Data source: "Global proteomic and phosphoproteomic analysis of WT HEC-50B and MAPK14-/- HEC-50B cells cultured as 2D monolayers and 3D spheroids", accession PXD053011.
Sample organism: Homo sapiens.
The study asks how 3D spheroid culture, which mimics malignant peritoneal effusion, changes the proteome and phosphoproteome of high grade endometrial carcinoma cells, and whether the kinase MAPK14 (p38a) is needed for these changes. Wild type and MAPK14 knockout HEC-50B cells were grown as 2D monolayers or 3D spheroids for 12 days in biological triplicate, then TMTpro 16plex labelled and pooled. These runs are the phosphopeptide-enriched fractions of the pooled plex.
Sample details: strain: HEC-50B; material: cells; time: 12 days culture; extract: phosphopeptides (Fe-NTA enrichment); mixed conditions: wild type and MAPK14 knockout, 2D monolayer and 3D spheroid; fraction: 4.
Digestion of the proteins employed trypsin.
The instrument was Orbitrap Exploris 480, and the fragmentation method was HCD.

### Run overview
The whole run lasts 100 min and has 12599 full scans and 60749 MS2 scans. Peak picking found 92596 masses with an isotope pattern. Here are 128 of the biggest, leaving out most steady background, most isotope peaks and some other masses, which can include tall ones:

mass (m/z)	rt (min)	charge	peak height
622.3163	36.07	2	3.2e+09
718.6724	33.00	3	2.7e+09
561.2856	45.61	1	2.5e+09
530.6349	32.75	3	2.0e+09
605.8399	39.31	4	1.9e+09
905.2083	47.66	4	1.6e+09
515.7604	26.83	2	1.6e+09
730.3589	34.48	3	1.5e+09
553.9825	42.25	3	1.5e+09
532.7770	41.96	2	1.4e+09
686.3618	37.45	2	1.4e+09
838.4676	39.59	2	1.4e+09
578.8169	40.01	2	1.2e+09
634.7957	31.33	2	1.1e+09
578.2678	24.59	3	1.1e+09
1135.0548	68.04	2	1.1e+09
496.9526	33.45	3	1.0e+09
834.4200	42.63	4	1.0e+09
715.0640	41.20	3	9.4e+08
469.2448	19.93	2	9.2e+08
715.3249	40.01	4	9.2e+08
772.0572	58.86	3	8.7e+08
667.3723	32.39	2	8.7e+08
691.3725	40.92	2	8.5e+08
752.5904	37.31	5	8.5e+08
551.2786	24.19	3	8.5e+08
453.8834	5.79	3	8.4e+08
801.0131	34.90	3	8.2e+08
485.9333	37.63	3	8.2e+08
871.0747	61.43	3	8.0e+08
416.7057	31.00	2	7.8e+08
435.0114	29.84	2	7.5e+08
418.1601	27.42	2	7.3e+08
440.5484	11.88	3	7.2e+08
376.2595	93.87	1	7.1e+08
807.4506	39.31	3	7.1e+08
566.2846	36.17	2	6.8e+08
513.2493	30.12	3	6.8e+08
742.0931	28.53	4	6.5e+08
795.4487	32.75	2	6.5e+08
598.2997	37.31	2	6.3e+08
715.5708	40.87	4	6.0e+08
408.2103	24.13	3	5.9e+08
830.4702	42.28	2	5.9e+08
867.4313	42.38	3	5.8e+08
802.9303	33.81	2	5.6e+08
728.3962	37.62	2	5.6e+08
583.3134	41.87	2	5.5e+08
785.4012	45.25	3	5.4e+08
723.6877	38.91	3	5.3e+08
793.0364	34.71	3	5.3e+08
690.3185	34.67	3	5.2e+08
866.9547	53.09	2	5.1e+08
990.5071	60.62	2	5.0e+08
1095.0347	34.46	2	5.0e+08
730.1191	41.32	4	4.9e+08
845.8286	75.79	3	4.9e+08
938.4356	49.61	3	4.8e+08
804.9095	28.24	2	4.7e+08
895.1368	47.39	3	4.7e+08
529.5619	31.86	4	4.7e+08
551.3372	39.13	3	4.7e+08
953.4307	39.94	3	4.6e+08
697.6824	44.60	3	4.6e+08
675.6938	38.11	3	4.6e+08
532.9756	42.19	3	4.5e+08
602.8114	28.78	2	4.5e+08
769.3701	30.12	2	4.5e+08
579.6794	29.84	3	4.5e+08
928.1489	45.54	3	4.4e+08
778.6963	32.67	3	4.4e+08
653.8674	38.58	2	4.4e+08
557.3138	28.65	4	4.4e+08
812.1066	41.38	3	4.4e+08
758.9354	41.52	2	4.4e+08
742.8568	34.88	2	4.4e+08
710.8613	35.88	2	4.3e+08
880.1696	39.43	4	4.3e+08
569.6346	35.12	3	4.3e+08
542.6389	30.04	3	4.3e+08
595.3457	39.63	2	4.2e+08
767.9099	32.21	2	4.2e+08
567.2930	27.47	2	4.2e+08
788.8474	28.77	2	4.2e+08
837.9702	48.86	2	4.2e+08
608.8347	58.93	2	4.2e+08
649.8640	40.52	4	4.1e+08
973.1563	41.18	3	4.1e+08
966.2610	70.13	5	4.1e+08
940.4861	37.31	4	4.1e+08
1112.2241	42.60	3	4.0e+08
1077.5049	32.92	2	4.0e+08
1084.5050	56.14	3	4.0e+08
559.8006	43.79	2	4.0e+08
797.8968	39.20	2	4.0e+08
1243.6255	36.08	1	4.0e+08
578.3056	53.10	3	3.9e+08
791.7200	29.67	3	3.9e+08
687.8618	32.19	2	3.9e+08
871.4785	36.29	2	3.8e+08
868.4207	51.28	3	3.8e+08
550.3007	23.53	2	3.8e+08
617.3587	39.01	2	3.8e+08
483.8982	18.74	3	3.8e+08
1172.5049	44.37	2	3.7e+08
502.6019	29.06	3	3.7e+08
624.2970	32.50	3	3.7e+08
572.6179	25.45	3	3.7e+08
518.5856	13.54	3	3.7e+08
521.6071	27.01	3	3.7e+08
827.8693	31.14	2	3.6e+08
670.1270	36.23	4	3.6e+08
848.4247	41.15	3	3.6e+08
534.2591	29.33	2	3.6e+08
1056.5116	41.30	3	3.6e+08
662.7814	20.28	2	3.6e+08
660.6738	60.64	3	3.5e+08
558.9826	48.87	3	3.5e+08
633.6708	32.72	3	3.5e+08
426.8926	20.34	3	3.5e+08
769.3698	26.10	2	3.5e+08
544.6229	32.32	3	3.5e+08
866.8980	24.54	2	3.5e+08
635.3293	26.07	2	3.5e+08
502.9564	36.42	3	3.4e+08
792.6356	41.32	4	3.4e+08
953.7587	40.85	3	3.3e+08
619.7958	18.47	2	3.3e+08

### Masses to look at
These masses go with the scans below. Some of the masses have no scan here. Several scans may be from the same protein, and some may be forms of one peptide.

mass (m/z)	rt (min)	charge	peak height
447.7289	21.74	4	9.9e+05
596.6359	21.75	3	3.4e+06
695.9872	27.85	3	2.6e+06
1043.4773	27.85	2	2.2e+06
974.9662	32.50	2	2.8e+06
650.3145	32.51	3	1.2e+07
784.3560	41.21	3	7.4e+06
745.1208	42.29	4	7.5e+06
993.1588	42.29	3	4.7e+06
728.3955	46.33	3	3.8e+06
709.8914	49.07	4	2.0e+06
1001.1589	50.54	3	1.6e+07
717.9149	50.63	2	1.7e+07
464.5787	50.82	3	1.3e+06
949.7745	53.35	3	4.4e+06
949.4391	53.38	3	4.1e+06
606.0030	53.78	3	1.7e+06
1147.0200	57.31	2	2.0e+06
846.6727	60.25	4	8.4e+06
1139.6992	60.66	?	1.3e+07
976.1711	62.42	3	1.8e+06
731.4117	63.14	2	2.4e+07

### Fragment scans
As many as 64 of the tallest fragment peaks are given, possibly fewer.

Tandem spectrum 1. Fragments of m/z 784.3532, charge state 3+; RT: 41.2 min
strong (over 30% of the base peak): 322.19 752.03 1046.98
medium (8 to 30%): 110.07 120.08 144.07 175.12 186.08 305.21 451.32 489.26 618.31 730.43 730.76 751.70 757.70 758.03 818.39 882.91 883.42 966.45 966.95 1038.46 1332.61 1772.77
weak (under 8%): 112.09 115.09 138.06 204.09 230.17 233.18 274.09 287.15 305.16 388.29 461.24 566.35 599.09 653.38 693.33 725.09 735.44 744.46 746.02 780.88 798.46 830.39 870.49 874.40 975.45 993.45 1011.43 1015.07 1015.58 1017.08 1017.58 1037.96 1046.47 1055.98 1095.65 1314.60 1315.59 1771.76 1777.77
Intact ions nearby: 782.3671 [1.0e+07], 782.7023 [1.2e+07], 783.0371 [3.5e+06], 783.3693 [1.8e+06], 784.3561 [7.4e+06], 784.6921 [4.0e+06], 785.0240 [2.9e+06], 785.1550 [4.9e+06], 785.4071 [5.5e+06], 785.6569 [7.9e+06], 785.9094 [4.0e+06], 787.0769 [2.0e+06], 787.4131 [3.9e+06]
Peak assignments: y1 = 175.12; y2 = 322.19; y5 = 693.33; y6 = 830.39; y7 = 993.45; y10 = 1332.61; y12++ = 818.39; y13++ = 882.91; y2-NH3 = 305.16; y7-H2O = 975.45; y10-H2O = 1314.60; y10-NH3 = 1315.59; y13-NH3++ = 874.40; b2-H3PO4 = 489.26; b3-H3PO4 = 618.31; b5-H3PO4++ = 461.24; b10-H3PO4++ = 780.88; b13-H3PO4++ = 966.45; parent-H3PO4+++ = 751.70; immonium H = 110.07; immonium R-NH3 = 112.09; immonium F = 120.08; cleaved tag = 305.21; parent-H3PO4+++ iso1 = 752.03; y13++ iso1 = 883.42; b13-H3PO4++ iso1 = 966.95
Rank 1: [+304.2071]-S[+79.9663]DEFRPQNYHQQDFR [firm]

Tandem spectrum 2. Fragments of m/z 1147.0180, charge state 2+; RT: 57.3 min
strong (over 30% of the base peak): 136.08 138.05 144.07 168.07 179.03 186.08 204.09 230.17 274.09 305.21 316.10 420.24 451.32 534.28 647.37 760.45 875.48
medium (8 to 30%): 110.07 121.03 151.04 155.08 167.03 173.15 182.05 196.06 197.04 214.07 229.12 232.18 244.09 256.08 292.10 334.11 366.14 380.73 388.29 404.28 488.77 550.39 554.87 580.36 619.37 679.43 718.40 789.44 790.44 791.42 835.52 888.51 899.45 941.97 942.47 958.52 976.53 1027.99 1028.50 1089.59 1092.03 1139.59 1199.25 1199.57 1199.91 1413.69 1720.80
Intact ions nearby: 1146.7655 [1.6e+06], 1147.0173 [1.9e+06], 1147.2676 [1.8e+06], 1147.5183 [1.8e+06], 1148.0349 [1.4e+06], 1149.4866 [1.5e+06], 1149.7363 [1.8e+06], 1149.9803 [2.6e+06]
Peak assignments: nothing assigned
Rank 1: unassigned

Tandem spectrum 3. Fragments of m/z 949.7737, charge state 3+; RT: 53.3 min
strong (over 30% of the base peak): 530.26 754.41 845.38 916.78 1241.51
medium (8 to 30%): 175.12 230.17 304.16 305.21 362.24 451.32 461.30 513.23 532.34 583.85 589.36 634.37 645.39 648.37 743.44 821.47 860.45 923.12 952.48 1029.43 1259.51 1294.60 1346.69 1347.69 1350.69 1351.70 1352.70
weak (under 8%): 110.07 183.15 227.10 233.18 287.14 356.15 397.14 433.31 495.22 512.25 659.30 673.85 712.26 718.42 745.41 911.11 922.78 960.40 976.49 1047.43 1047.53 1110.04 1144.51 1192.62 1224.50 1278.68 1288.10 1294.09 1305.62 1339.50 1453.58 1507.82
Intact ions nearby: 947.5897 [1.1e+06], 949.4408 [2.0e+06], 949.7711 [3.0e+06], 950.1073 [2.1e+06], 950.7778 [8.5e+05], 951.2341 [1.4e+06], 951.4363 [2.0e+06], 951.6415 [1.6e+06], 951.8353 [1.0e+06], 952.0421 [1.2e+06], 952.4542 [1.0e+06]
Peak assignments: y1 = 175.12; y2 = 304.16; y4 = 530.26; y5 = 659.30; y6 = 845.38; y7 = 960.40; y10 = 1339.50; b1 = 362.24; b2 = 461.30; b3 = 532.34; b4 = 589.36; b6 = 743.44; b10++ = 583.85; b11++ = 648.37; b13 = 1507.82; b13++ = 754.41; b15++ = 860.45; y2-NH3 = 287.14; y4-H2O = 512.25; y4-NH3 = 513.23; y8-H3PO4 = 1029.43; y10-H3PO4 = 1241.51; y12-H3PO4 = 1453.58; y21-H3PO4++ = 1144.51; b13-H2O++ = 745.41; b17-H3PO4++ = 952.48; b19-H3PO4++ = 1110.04; a2 = 433.31; parent-H3PO4+++ = 916.78; internal EP = 227.10; internal EPE = 356.15; cleaved tag = 305.21
Rank 1: [+304.2071]-GVAGPGPIGREPDPDS[+79.9663]DWEPEER selected as M+1 [firm]

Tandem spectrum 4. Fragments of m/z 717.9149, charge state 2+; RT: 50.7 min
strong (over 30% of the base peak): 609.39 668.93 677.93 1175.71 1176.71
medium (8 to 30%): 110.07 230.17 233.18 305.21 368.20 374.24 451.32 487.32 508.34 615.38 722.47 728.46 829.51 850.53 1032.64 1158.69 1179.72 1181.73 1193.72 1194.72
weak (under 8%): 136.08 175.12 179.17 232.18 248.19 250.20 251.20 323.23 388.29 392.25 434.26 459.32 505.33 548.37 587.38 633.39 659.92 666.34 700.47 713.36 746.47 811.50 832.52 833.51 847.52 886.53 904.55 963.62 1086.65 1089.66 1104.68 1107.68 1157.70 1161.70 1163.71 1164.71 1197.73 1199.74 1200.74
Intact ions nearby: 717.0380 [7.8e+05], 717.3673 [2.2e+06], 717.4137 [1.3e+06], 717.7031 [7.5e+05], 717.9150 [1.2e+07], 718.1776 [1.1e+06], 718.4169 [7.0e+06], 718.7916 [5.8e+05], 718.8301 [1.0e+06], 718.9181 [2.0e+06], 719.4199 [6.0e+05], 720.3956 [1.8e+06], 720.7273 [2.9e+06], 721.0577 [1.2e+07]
Peak assignments: y1 = 451.32; y2 = 508.34; y3 = 609.39; y4 = 722.47; y5 = 850.53; y6 = 963.62; b3 = 713.36; y5-H2O = 832.52; y5-NH3 = 833.51; b2-H3PO4 = 487.32; b3-H3PO4 = 615.38; b4-H3PO4 = 728.46; b5-H3PO4 = 829.51; b6-H3PO4 = 886.53; parent-H3PO4++ = 668.93; cleaved tag = 305.21
Rank 1: [+304.2071]-S[+79.9663]LQLTGK[+304.2071] [firm]

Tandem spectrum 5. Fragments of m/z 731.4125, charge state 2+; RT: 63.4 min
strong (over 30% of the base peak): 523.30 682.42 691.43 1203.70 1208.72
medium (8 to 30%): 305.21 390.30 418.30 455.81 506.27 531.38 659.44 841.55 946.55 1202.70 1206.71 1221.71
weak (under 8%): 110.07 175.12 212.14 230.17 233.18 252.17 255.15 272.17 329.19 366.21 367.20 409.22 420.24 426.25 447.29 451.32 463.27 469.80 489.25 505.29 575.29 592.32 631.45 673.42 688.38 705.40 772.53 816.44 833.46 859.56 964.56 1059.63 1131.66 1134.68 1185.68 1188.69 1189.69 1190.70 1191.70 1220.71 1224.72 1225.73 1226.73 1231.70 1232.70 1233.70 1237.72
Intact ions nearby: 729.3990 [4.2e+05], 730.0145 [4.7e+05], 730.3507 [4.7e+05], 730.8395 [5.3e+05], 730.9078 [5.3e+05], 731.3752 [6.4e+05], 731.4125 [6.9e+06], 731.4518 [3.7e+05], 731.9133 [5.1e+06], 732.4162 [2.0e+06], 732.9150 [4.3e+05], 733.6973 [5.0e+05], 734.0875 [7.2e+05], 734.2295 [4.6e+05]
Peak assignments: y1 = 175.12; y2 = 272.17; y3 = 329.19; y4 = 426.25; y5 = 523.30; b1 = 418.30; b2 = 531.38; b3 = 659.44; b4 = 772.53; y2-NH3 = 255.15; y4-NH3 = 409.22; y5-NH3 = 506.27; y6-H3PO4 = 592.32; y7-H3PO4 = 705.40; y8-H3PO4 = 833.46; y9-H3PO4 = 946.55; b5-H3PO4 = 841.55; a1 = 390.30; a3 = 631.45; parent-H3PO4++ = 682.42; cleaved tag = 305.21
Rank 1: [+304.2071]-ILQLS[+79.9663]PPGPR [firm]

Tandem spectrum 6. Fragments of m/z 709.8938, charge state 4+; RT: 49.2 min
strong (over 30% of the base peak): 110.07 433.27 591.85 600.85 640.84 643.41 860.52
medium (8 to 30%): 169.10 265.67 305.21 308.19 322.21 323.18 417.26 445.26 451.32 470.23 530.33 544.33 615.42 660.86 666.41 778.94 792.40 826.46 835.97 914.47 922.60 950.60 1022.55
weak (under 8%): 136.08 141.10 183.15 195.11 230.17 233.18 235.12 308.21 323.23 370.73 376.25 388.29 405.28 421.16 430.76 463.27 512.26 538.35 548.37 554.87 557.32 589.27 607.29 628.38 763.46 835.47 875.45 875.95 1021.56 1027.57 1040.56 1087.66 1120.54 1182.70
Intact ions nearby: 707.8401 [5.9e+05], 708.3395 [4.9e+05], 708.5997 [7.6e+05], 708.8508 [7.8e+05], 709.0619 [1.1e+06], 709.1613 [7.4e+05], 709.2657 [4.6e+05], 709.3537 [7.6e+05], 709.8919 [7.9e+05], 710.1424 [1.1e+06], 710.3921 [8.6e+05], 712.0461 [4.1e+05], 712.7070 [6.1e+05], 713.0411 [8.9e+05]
Peak assignments: y1 = 451.32; y3 = 666.41; y4 = 763.46; y5 = 860.52; y5++ = 430.76; y8++ = 640.84; y13++ = 875.45; b1 = 433.27; b2 = 530.33; b3 = 643.41; b6 = 950.60; b7 = 1087.66; b7++ = 544.33; b9++ = 628.38; b12++ = 778.94; y8-H3PO4 = 1182.70; y8-H3PO4++ = 591.85; y13-H3PO4++ = 826.46; a1 = 405.28; a3 = 615.42; a6 = 922.60; internal PA-CO = 141.10; internal PA = 169.10; internal PP = 195.11; internal HP = 235.12; internal PRS[+79.9663] = 421.16; internal PPLH = 445.26; internal PAVSD = 470.23; immonium H = 110.07; cleaved tag = 305.21
Rank 1: [+304.2071]-QPLPPLHPAVSDPRS[+79.9663]PPSQK[+304.2071] [good]

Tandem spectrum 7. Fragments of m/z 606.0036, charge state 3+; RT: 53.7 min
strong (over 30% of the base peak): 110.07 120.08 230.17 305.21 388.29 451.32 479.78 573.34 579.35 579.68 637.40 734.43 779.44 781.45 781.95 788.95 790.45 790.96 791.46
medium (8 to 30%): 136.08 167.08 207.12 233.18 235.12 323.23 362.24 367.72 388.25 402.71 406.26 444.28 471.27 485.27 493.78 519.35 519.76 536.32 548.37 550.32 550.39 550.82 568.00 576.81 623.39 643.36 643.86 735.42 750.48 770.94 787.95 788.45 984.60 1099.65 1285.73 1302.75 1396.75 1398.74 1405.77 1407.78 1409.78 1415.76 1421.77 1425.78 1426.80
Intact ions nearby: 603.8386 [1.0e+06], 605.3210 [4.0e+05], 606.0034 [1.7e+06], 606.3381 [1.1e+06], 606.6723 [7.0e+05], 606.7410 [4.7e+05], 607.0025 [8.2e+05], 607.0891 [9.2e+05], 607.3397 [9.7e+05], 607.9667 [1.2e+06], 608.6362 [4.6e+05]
Peak assignments: y1 = 451.32; y2 = 637.40; y3 = 750.48; y4++ = 444.28; y5 = 984.60; b1 = 362.24; b4-H3PO4 = 734.43; b4-H3PO4++ = 367.72; parent-H3PO4+++ = 573.34; immonium H = 110.07; immonium F = 120.08; cleaved tag = 305.21
Rank 1: [+304.2071]-GFRS[+79.9663]PHLWK[+304.2071] [firm]

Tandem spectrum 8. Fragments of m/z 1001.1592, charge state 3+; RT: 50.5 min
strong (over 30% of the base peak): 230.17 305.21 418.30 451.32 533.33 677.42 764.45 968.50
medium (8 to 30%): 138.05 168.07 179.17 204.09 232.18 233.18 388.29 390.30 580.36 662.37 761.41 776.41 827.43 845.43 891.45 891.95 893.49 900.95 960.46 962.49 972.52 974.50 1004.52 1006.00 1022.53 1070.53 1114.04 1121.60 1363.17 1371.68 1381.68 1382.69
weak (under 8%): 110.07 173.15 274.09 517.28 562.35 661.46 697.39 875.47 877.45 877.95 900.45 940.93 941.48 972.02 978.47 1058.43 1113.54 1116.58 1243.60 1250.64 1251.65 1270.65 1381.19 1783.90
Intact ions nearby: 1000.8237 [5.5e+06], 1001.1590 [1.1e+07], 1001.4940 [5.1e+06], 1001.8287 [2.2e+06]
Peak assignments: y1 = 451.32; y2 = 580.36; y3 = 677.42; y4 = 764.45; y5 = 893.49; y6 = 1022.53; y7 = 1121.60; y8 = 1250.64; y9 = 1381.68; y11++ = 972.02; b1 = 418.30; b2 = 533.33; b3 = 662.37; b4 = 776.41; b6 = 1058.43; y2-H2O = 562.35; y5-H2O = 875.47; y6-H2O = 1004.52; b5-H3PO4 = 845.43; b6-H3PO4 = 960.46; b8-H3PO4++ = 761.41; b10-H3PO4++ = 891.45; b14-H3PO4++ = 1113.54; a1 = 390.30; cleaved tag = 305.21; b10-H3PO4++ iso1 = 891.95; y11++ iso1 = 972.52; b14-H3PO4++ iso1 = 1114.04; y8 iso1 = 1251.65; y9 iso1 = 1382.69
Rank 1: [+304.2071]-IDENS[+79.9663]DK[+304.2071]EMEVEESPEK[+304.2071] selected as M+1 [firm]

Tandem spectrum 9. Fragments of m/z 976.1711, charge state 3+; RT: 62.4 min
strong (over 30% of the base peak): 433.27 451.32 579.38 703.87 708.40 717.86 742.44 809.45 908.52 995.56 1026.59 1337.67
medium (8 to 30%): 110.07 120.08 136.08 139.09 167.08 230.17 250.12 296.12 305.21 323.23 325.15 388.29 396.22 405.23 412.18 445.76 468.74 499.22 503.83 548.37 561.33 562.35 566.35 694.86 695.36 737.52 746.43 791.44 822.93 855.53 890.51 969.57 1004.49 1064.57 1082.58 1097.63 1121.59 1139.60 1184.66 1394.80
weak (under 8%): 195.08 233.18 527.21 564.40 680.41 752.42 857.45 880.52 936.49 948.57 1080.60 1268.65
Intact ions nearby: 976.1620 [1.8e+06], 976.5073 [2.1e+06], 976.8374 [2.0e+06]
Peak assignments: y1 = 451.32; y2 = 579.38; y3 = 742.44; y4 = 855.53; y5 = 969.57; y6 = 1026.59; y7 = 1097.63; y8 = 1184.66; y10 = 1394.80; y11++ = 746.43; b1 = 433.27; b2 = 561.33; b3 = 708.40; b4 = 809.45; b5 = 908.52; b6 = 995.56; b7 = 1082.58; b8 = 1139.60; b9 = 1268.65; y2-NH3 = 562.35; y7-NH3 = 1080.60; b4-H2O = 791.44; b5-H2O = 890.51; b7-H2O = 1064.57; b8-H2O = 1121.59; b10-H3PO4 = 1337.67; a3 = 680.41; a5 = 880.52; immonium F = 120.08; immonium Y = 136.08; cleaved tag = 305.21
Rank 1: [+304.2071]-QQFTVSSGES[+79.9663]PPLSAGNIYQK[+304.2071] [firm]

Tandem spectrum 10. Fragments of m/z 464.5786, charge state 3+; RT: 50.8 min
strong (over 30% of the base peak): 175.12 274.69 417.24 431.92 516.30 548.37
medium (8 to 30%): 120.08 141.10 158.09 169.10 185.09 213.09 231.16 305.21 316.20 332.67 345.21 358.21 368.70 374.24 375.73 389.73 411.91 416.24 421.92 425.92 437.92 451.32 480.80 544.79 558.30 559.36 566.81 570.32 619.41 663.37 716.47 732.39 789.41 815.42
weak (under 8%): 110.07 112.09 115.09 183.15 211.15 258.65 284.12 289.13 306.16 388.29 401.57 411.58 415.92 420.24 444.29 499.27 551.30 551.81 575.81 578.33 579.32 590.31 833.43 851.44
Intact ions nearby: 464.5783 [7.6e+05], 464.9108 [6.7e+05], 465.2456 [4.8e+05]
Peak assignments: y1 = 175.12; y2 = 306.16; y4 = 516.30; y4++ = 258.65; y5 = 663.37; b1++ = 231.16; y1-NH3 = 158.09; y2-NH3 = 289.13; y4-NH3 = 499.27; y6-H3PO4 = 732.39; y7-H3PO4 = 833.43; b3-H3PO4++ = 316.20; b4-H3PO4++ = 389.73; parent-H3PO4+++ = 431.92; internal FPL = 358.21; immonium R-NH3 = 112.09; immonium F = 120.08; cleaved tag = 305.21
Rank 1: [+304.2071]-RTS[+79.9663]FPLMR [good] or [+304.2071]-RT[+79.9663]SFPLMR [speculative]
Same sequence; the site is what is uncertain.

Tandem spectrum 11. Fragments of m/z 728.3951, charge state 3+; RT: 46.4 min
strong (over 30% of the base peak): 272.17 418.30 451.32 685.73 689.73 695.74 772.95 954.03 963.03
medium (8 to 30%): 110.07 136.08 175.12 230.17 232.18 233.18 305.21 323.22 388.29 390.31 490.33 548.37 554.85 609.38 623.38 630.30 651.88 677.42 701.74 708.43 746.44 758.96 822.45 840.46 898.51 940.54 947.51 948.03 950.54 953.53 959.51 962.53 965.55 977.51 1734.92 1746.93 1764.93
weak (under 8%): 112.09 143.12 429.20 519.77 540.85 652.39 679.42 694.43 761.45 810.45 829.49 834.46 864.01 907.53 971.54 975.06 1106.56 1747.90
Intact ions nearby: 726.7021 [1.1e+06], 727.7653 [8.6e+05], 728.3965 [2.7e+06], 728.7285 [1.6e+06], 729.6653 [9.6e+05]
Peak assignments: y1 = 175.12; y2 = 272.17; b1 = 418.30; b3++ = 490.33; b4++ = 554.85; b5++ = 623.38; b6++ = 651.88; b7++ = 708.43; b8++ = 772.95; b9++ = 829.49; y8-H3PO4 = 840.46; y9-H3PO4 = 977.51; y10-H3PO4 = 1106.56; y12-H3PO4++ = 834.46; b10-H2O++ = 864.01; b11-H3PO4++ = 907.53; b11-H2O++ = 947.51; a1 = 390.31; parent-H3PO4+++ = 695.74; immonium H = 110.07; immonium R-NH3 = 112.09; cleaved tag = 305.21
Rank 1: [+304.2071]-LK[+304.2071]EEHGIELSS[+79.9663]PR [fair] or [+304.2071]-LK[+304.2071]EEHGIELS[+79.9663]SPR [speculative]
Same sequence; the site is what is uncertain.

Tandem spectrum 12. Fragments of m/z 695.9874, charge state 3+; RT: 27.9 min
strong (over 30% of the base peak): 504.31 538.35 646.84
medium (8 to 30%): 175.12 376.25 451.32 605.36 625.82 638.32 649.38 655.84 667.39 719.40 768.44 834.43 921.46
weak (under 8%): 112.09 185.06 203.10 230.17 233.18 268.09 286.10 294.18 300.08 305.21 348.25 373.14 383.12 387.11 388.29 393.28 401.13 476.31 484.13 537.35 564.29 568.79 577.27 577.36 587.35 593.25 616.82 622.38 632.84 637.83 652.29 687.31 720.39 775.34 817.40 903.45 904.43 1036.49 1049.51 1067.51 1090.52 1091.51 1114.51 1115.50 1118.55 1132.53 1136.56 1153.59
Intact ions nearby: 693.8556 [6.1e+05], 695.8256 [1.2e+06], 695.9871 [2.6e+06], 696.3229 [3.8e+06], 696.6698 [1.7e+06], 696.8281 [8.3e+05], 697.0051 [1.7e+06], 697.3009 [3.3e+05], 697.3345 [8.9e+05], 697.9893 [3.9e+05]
Peak assignments: y1 = 451.32; y2 = 538.35; y3 = 667.39; y4 = 768.44; b1 = 376.25; b2 = 504.31; b3 = 605.36; b4 = 719.40; b5 = 834.43; b6 = 921.46; b7 = 1036.49; y3-H2O = 649.38; y7-H3PO4 = 1067.51; b3-H2O = 587.35; b5-NH3 = 817.40; b6-H2O = 903.45; b6-NH3 = 904.43; a1 = 348.25; a2 = 476.31; a3 = 577.36; cleaved tag = 305.21
Rank 1: [+304.2071]-AQTNDSDS[+79.9663]DTESK[+304.2071] [firm]

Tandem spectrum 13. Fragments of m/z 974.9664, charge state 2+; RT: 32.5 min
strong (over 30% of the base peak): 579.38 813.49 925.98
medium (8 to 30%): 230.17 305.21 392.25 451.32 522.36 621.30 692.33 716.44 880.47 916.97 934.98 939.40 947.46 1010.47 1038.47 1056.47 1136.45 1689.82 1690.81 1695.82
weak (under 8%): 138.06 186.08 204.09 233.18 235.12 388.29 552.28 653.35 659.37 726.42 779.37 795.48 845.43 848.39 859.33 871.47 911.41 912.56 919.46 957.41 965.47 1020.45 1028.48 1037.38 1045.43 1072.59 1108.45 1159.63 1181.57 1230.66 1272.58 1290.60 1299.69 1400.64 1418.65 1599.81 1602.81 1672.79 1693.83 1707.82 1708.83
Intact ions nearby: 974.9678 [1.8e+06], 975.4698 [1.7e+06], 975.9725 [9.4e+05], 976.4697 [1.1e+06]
Peak assignments: y1 = 451.32; y2 = 522.36; y3 = 579.38; y4 = 716.44; y5 = 813.49; y6 = 912.56; y7 = 1072.59; y8 = 1159.63; y9 = 1230.66; b1 = 392.25; b2 = 552.28; b6 = 1037.38; b7 = 1136.45; y10-H3PO4 = 1299.69; b3-H3PO4 = 621.30; b4-H3PO4 = 692.33; b5-H3PO4 = 779.37; b5-H2O = 859.33; b6-H3PO4 = 939.40; b7-H3PO4 = 1038.47; b9-H3PO4 = 1272.58; b11-H3PO4 = 1400.64; a7 = 1108.45; parent-H3PO4++ = 925.98; internal PH = 235.12; cleaved tag = 305.21
Rank 1: [+304.2071]-SC[+57.0215]S[+79.9663]ASC[+57.0215]VPHGAK[+304.2071] [firm]

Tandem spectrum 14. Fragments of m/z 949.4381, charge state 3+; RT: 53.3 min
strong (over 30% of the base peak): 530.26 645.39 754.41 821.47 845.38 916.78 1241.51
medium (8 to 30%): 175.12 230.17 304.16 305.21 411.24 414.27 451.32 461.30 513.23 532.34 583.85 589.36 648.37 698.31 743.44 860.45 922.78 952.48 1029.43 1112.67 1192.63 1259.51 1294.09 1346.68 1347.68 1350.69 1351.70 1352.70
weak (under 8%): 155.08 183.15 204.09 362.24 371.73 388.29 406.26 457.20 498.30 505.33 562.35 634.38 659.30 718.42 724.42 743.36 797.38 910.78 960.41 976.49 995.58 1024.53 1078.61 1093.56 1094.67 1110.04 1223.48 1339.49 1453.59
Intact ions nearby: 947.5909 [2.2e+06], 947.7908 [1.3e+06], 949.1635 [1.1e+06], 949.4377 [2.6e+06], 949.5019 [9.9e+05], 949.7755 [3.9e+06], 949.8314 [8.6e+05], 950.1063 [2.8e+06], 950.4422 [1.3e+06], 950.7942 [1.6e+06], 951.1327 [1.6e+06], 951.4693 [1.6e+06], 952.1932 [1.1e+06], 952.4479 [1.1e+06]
Peak assignments: y1 = 175.12; y2 = 304.16; y4 = 530.26; y5 = 659.30; y6 = 845.38; y7 = 960.41; y10 = 1339.49; b1 = 362.24; b2 = 461.30; b3 = 532.34; b4 = 589.36; b6 = 743.44; b10++ = 583.85; b11++ = 648.37; b13++ = 754.41; b15++ = 860.45; y4-NH3 = 513.23; y8-H3PO4 = 1029.43; y10-H3PO4 = 1241.51; y12-H3PO4 = 1453.59; b17-H3PO4++ = 952.48; b19-H3PO4++ = 1110.04; parent-H3PO4+++ = 916.78; internal GP = 155.08; cleaved tag = 305.21
Rank 1: [+304.2071]-GVAGPGPIGREPDPDS[+79.9663]DWEPEER [firm]

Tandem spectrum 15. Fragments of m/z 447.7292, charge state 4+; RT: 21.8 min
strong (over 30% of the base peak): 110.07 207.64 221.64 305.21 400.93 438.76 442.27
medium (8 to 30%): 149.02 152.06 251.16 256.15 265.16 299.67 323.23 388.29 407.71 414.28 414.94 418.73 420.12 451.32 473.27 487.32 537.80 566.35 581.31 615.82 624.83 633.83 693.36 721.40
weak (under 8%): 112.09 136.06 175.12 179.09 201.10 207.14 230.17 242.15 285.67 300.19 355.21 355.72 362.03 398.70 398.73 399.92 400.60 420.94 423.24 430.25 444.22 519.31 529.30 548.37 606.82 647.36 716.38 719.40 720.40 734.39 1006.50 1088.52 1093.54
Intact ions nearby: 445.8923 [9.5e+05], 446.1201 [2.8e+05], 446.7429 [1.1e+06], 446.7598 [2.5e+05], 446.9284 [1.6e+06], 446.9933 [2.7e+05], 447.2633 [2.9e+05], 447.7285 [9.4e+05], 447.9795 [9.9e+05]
Peak assignments: y1 = 451.32; y2 = 566.35; y5++ = 438.76; b1 = 442.27; b1++ = 221.64; b2 = 529.30; b2++ = 265.16; y5-NH3++ = 430.25; y6-H3PO4++ = 473.27; y7-H3PO4++ = 537.80; y8-H3PO4++ = 581.31; y9-H3PO4++ = 624.83; b2-H2O++ = 256.15; b3-H2O++ = 299.67; b5-H3PO4++ = 407.71; a1 = 414.28; parent-H3PO4++++ = 423.24; immonium H = 110.07; immonium R-NH3 = 112.09; cleaved tag = 305.21
Rank 1: [+304.2071]-HSSES[+79.9663]PGRDK[+304.2071] [good] or [+304.2071]-HSS[+79.9663]ESPGRDK[+304.2071] [speculative]
Same sequence; the site is what is uncertain.

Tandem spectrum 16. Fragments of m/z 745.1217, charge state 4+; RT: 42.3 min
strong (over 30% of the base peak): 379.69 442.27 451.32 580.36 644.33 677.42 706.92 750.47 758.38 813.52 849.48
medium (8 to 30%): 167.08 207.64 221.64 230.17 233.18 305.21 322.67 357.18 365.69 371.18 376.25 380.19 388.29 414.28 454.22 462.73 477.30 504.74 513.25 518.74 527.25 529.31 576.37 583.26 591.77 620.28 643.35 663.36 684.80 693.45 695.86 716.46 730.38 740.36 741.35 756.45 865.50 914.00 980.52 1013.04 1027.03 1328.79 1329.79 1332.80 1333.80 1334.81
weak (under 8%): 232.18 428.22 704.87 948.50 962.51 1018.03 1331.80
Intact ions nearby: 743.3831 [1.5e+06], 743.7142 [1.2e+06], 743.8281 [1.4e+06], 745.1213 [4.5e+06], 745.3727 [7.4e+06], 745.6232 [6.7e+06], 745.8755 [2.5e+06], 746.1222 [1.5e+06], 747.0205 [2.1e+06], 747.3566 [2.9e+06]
Peak assignments: y1 = 451.32; y2 = 580.36; y3 = 693.45; y4 = 750.47; y5 = 865.50; y6 = 980.52; y7++ = 706.92; y8++ = 756.45; y10++ = 849.48; y11++ = 914.00; b1 = 442.27; b1++ = 221.64; b2 = 529.31; b3 = 644.33; b3++ = 322.67; b4 = 758.38; b4++ = 379.69; b5++ = 428.22; y6-H2O = 962.51; y13-H3PO4++ = 1013.04; b4-H2O = 740.36; b4-NH3 = 741.35; b4-NH3++ = 371.18; b6-H3PO4++ = 462.73; b7-H3PO4++ = 527.25; b8-H3PO4++ = 591.77; b9-H3PO4++ = 620.28; b10-H3PO4++ = 684.80; a1 = 414.28; a4 = 730.38; internal K[+304.2071]DD = 663.36; cleaved tag = 305.21
Rank 1: [+304.2071]-HSDNPS[+79.9663]EEGEVK[+304.2071]DDGLEK[+304.2071] [firm]

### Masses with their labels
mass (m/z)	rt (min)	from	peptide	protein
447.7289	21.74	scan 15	[+304.2071]-HSSES[+79.9663]PGRDK[+304.2071] (site uncertain)	ABL1
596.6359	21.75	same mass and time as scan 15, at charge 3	[+304.2071]-HSSES[+79.9663]PGRDK[+304.2071] (site uncertain)	ABL1
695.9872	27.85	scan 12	[+304.2071]-AQTNDSDS[+79.9663]DTESK[+304.2071]	CHD2
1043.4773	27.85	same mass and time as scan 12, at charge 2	[+304.2071]-AQTNDSDS[+79.9663]DTESK[+304.2071]	CHD2
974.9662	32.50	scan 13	[+304.2071]-SC[+57.0215]S[+79.9663]ASC[+57.0215]VPHGAK[+304.2071]	ABL1
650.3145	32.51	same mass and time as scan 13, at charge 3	[+304.2071]-SC[+57.0215]S[+79.9663]ASC[+57.0215]VPHGAK[+304.2071]	ABL1
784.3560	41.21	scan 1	[+304.2071]-S[+79.9663]DEFRPQNYHQQDFR	CHD2
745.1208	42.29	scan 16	[+304.2071]-HSDNPS[+79.9663]EEGEVK[+304.2071]DDGLEK[+304.2071]	CHD2
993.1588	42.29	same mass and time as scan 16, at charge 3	[+304.2071]-HSDNPS[+79.9663]EEGEVK[+304.2071]DDGLEK[+304.2071]	CHD2
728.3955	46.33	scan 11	[+304.2071]-LK[+304.2071]EEHGIELSS[+79.9663]PR (site uncertain)	CHD2
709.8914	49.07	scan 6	[+304.2071]-QPLPPLHPAVSDPRS[+79.9663]PPSQK[+304.2071]	CHD2
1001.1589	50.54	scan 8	[+304.2071]-IDENS[+79.9663]DK[+304.2071]EMEVEESPEK[+304.2071] selected as M+1	FNBP4
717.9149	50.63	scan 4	[+304.2071]-S[+79.9663]LQLTGK[+304.2071]	SUCO
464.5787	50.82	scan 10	[+304.2071]-RTS[+79.9663]FPLMR (site uncertain)	SUCO
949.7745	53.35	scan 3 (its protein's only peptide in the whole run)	[+304.2071]-GVAGPGPIGREPDPDS[+79.9663]DWEPEER selected as M+1	NGRN (rests on one peptide)
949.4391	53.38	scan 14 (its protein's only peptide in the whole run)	[+304.2071]-GVAGPGPIGREPDPDS[+79.9663]DWEPEER	NGRN (rests on one peptide)
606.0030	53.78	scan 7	[+304.2071]-GFRS[+79.9663]PHLWK[+304.2071]	ABL1
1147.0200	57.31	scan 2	unassigned	-
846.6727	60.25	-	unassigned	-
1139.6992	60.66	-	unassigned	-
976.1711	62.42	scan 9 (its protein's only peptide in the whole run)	[+304.2071]-QQFTVSSGES[+79.9663]PPLSAGNIYQK[+304.2071]	WDR81 (rests on one peptide)
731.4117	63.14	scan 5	[+304.2071]-ILQLS[+79.9663]PPGPR	FNBP4

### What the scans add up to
- Scans 1, 6, 11, 12 and 16: 5 peptides of Chromodomain-helicase-DNA-binding protein 2 (CHD2, O14647). These scans cover residues 1080-1092, 1355-1385, 1728-1742 and 1775-1794 of its 1828 residues.
- Scans 4 and 10: 2 peptides of SUN domain-containing ossification factor (SUCO, Q9UBS9). These scans cover residues 1071-1078 and 1081-1087 of its 1254 residues.
- Scans 5 and 8: 2 peptides of Formin-binding protein 4 (FNBP4, Q8N3X1). These scans cover residues 14-23 and 495-511 of its 1017 residues.
- Scans 7, 13 and 15: 3 peptides of Tyrosine-protein kinase ABL1 (ABL1, P00519). These scans cover residues 680-688, 716-727 and 880-889 of its 1130 residues.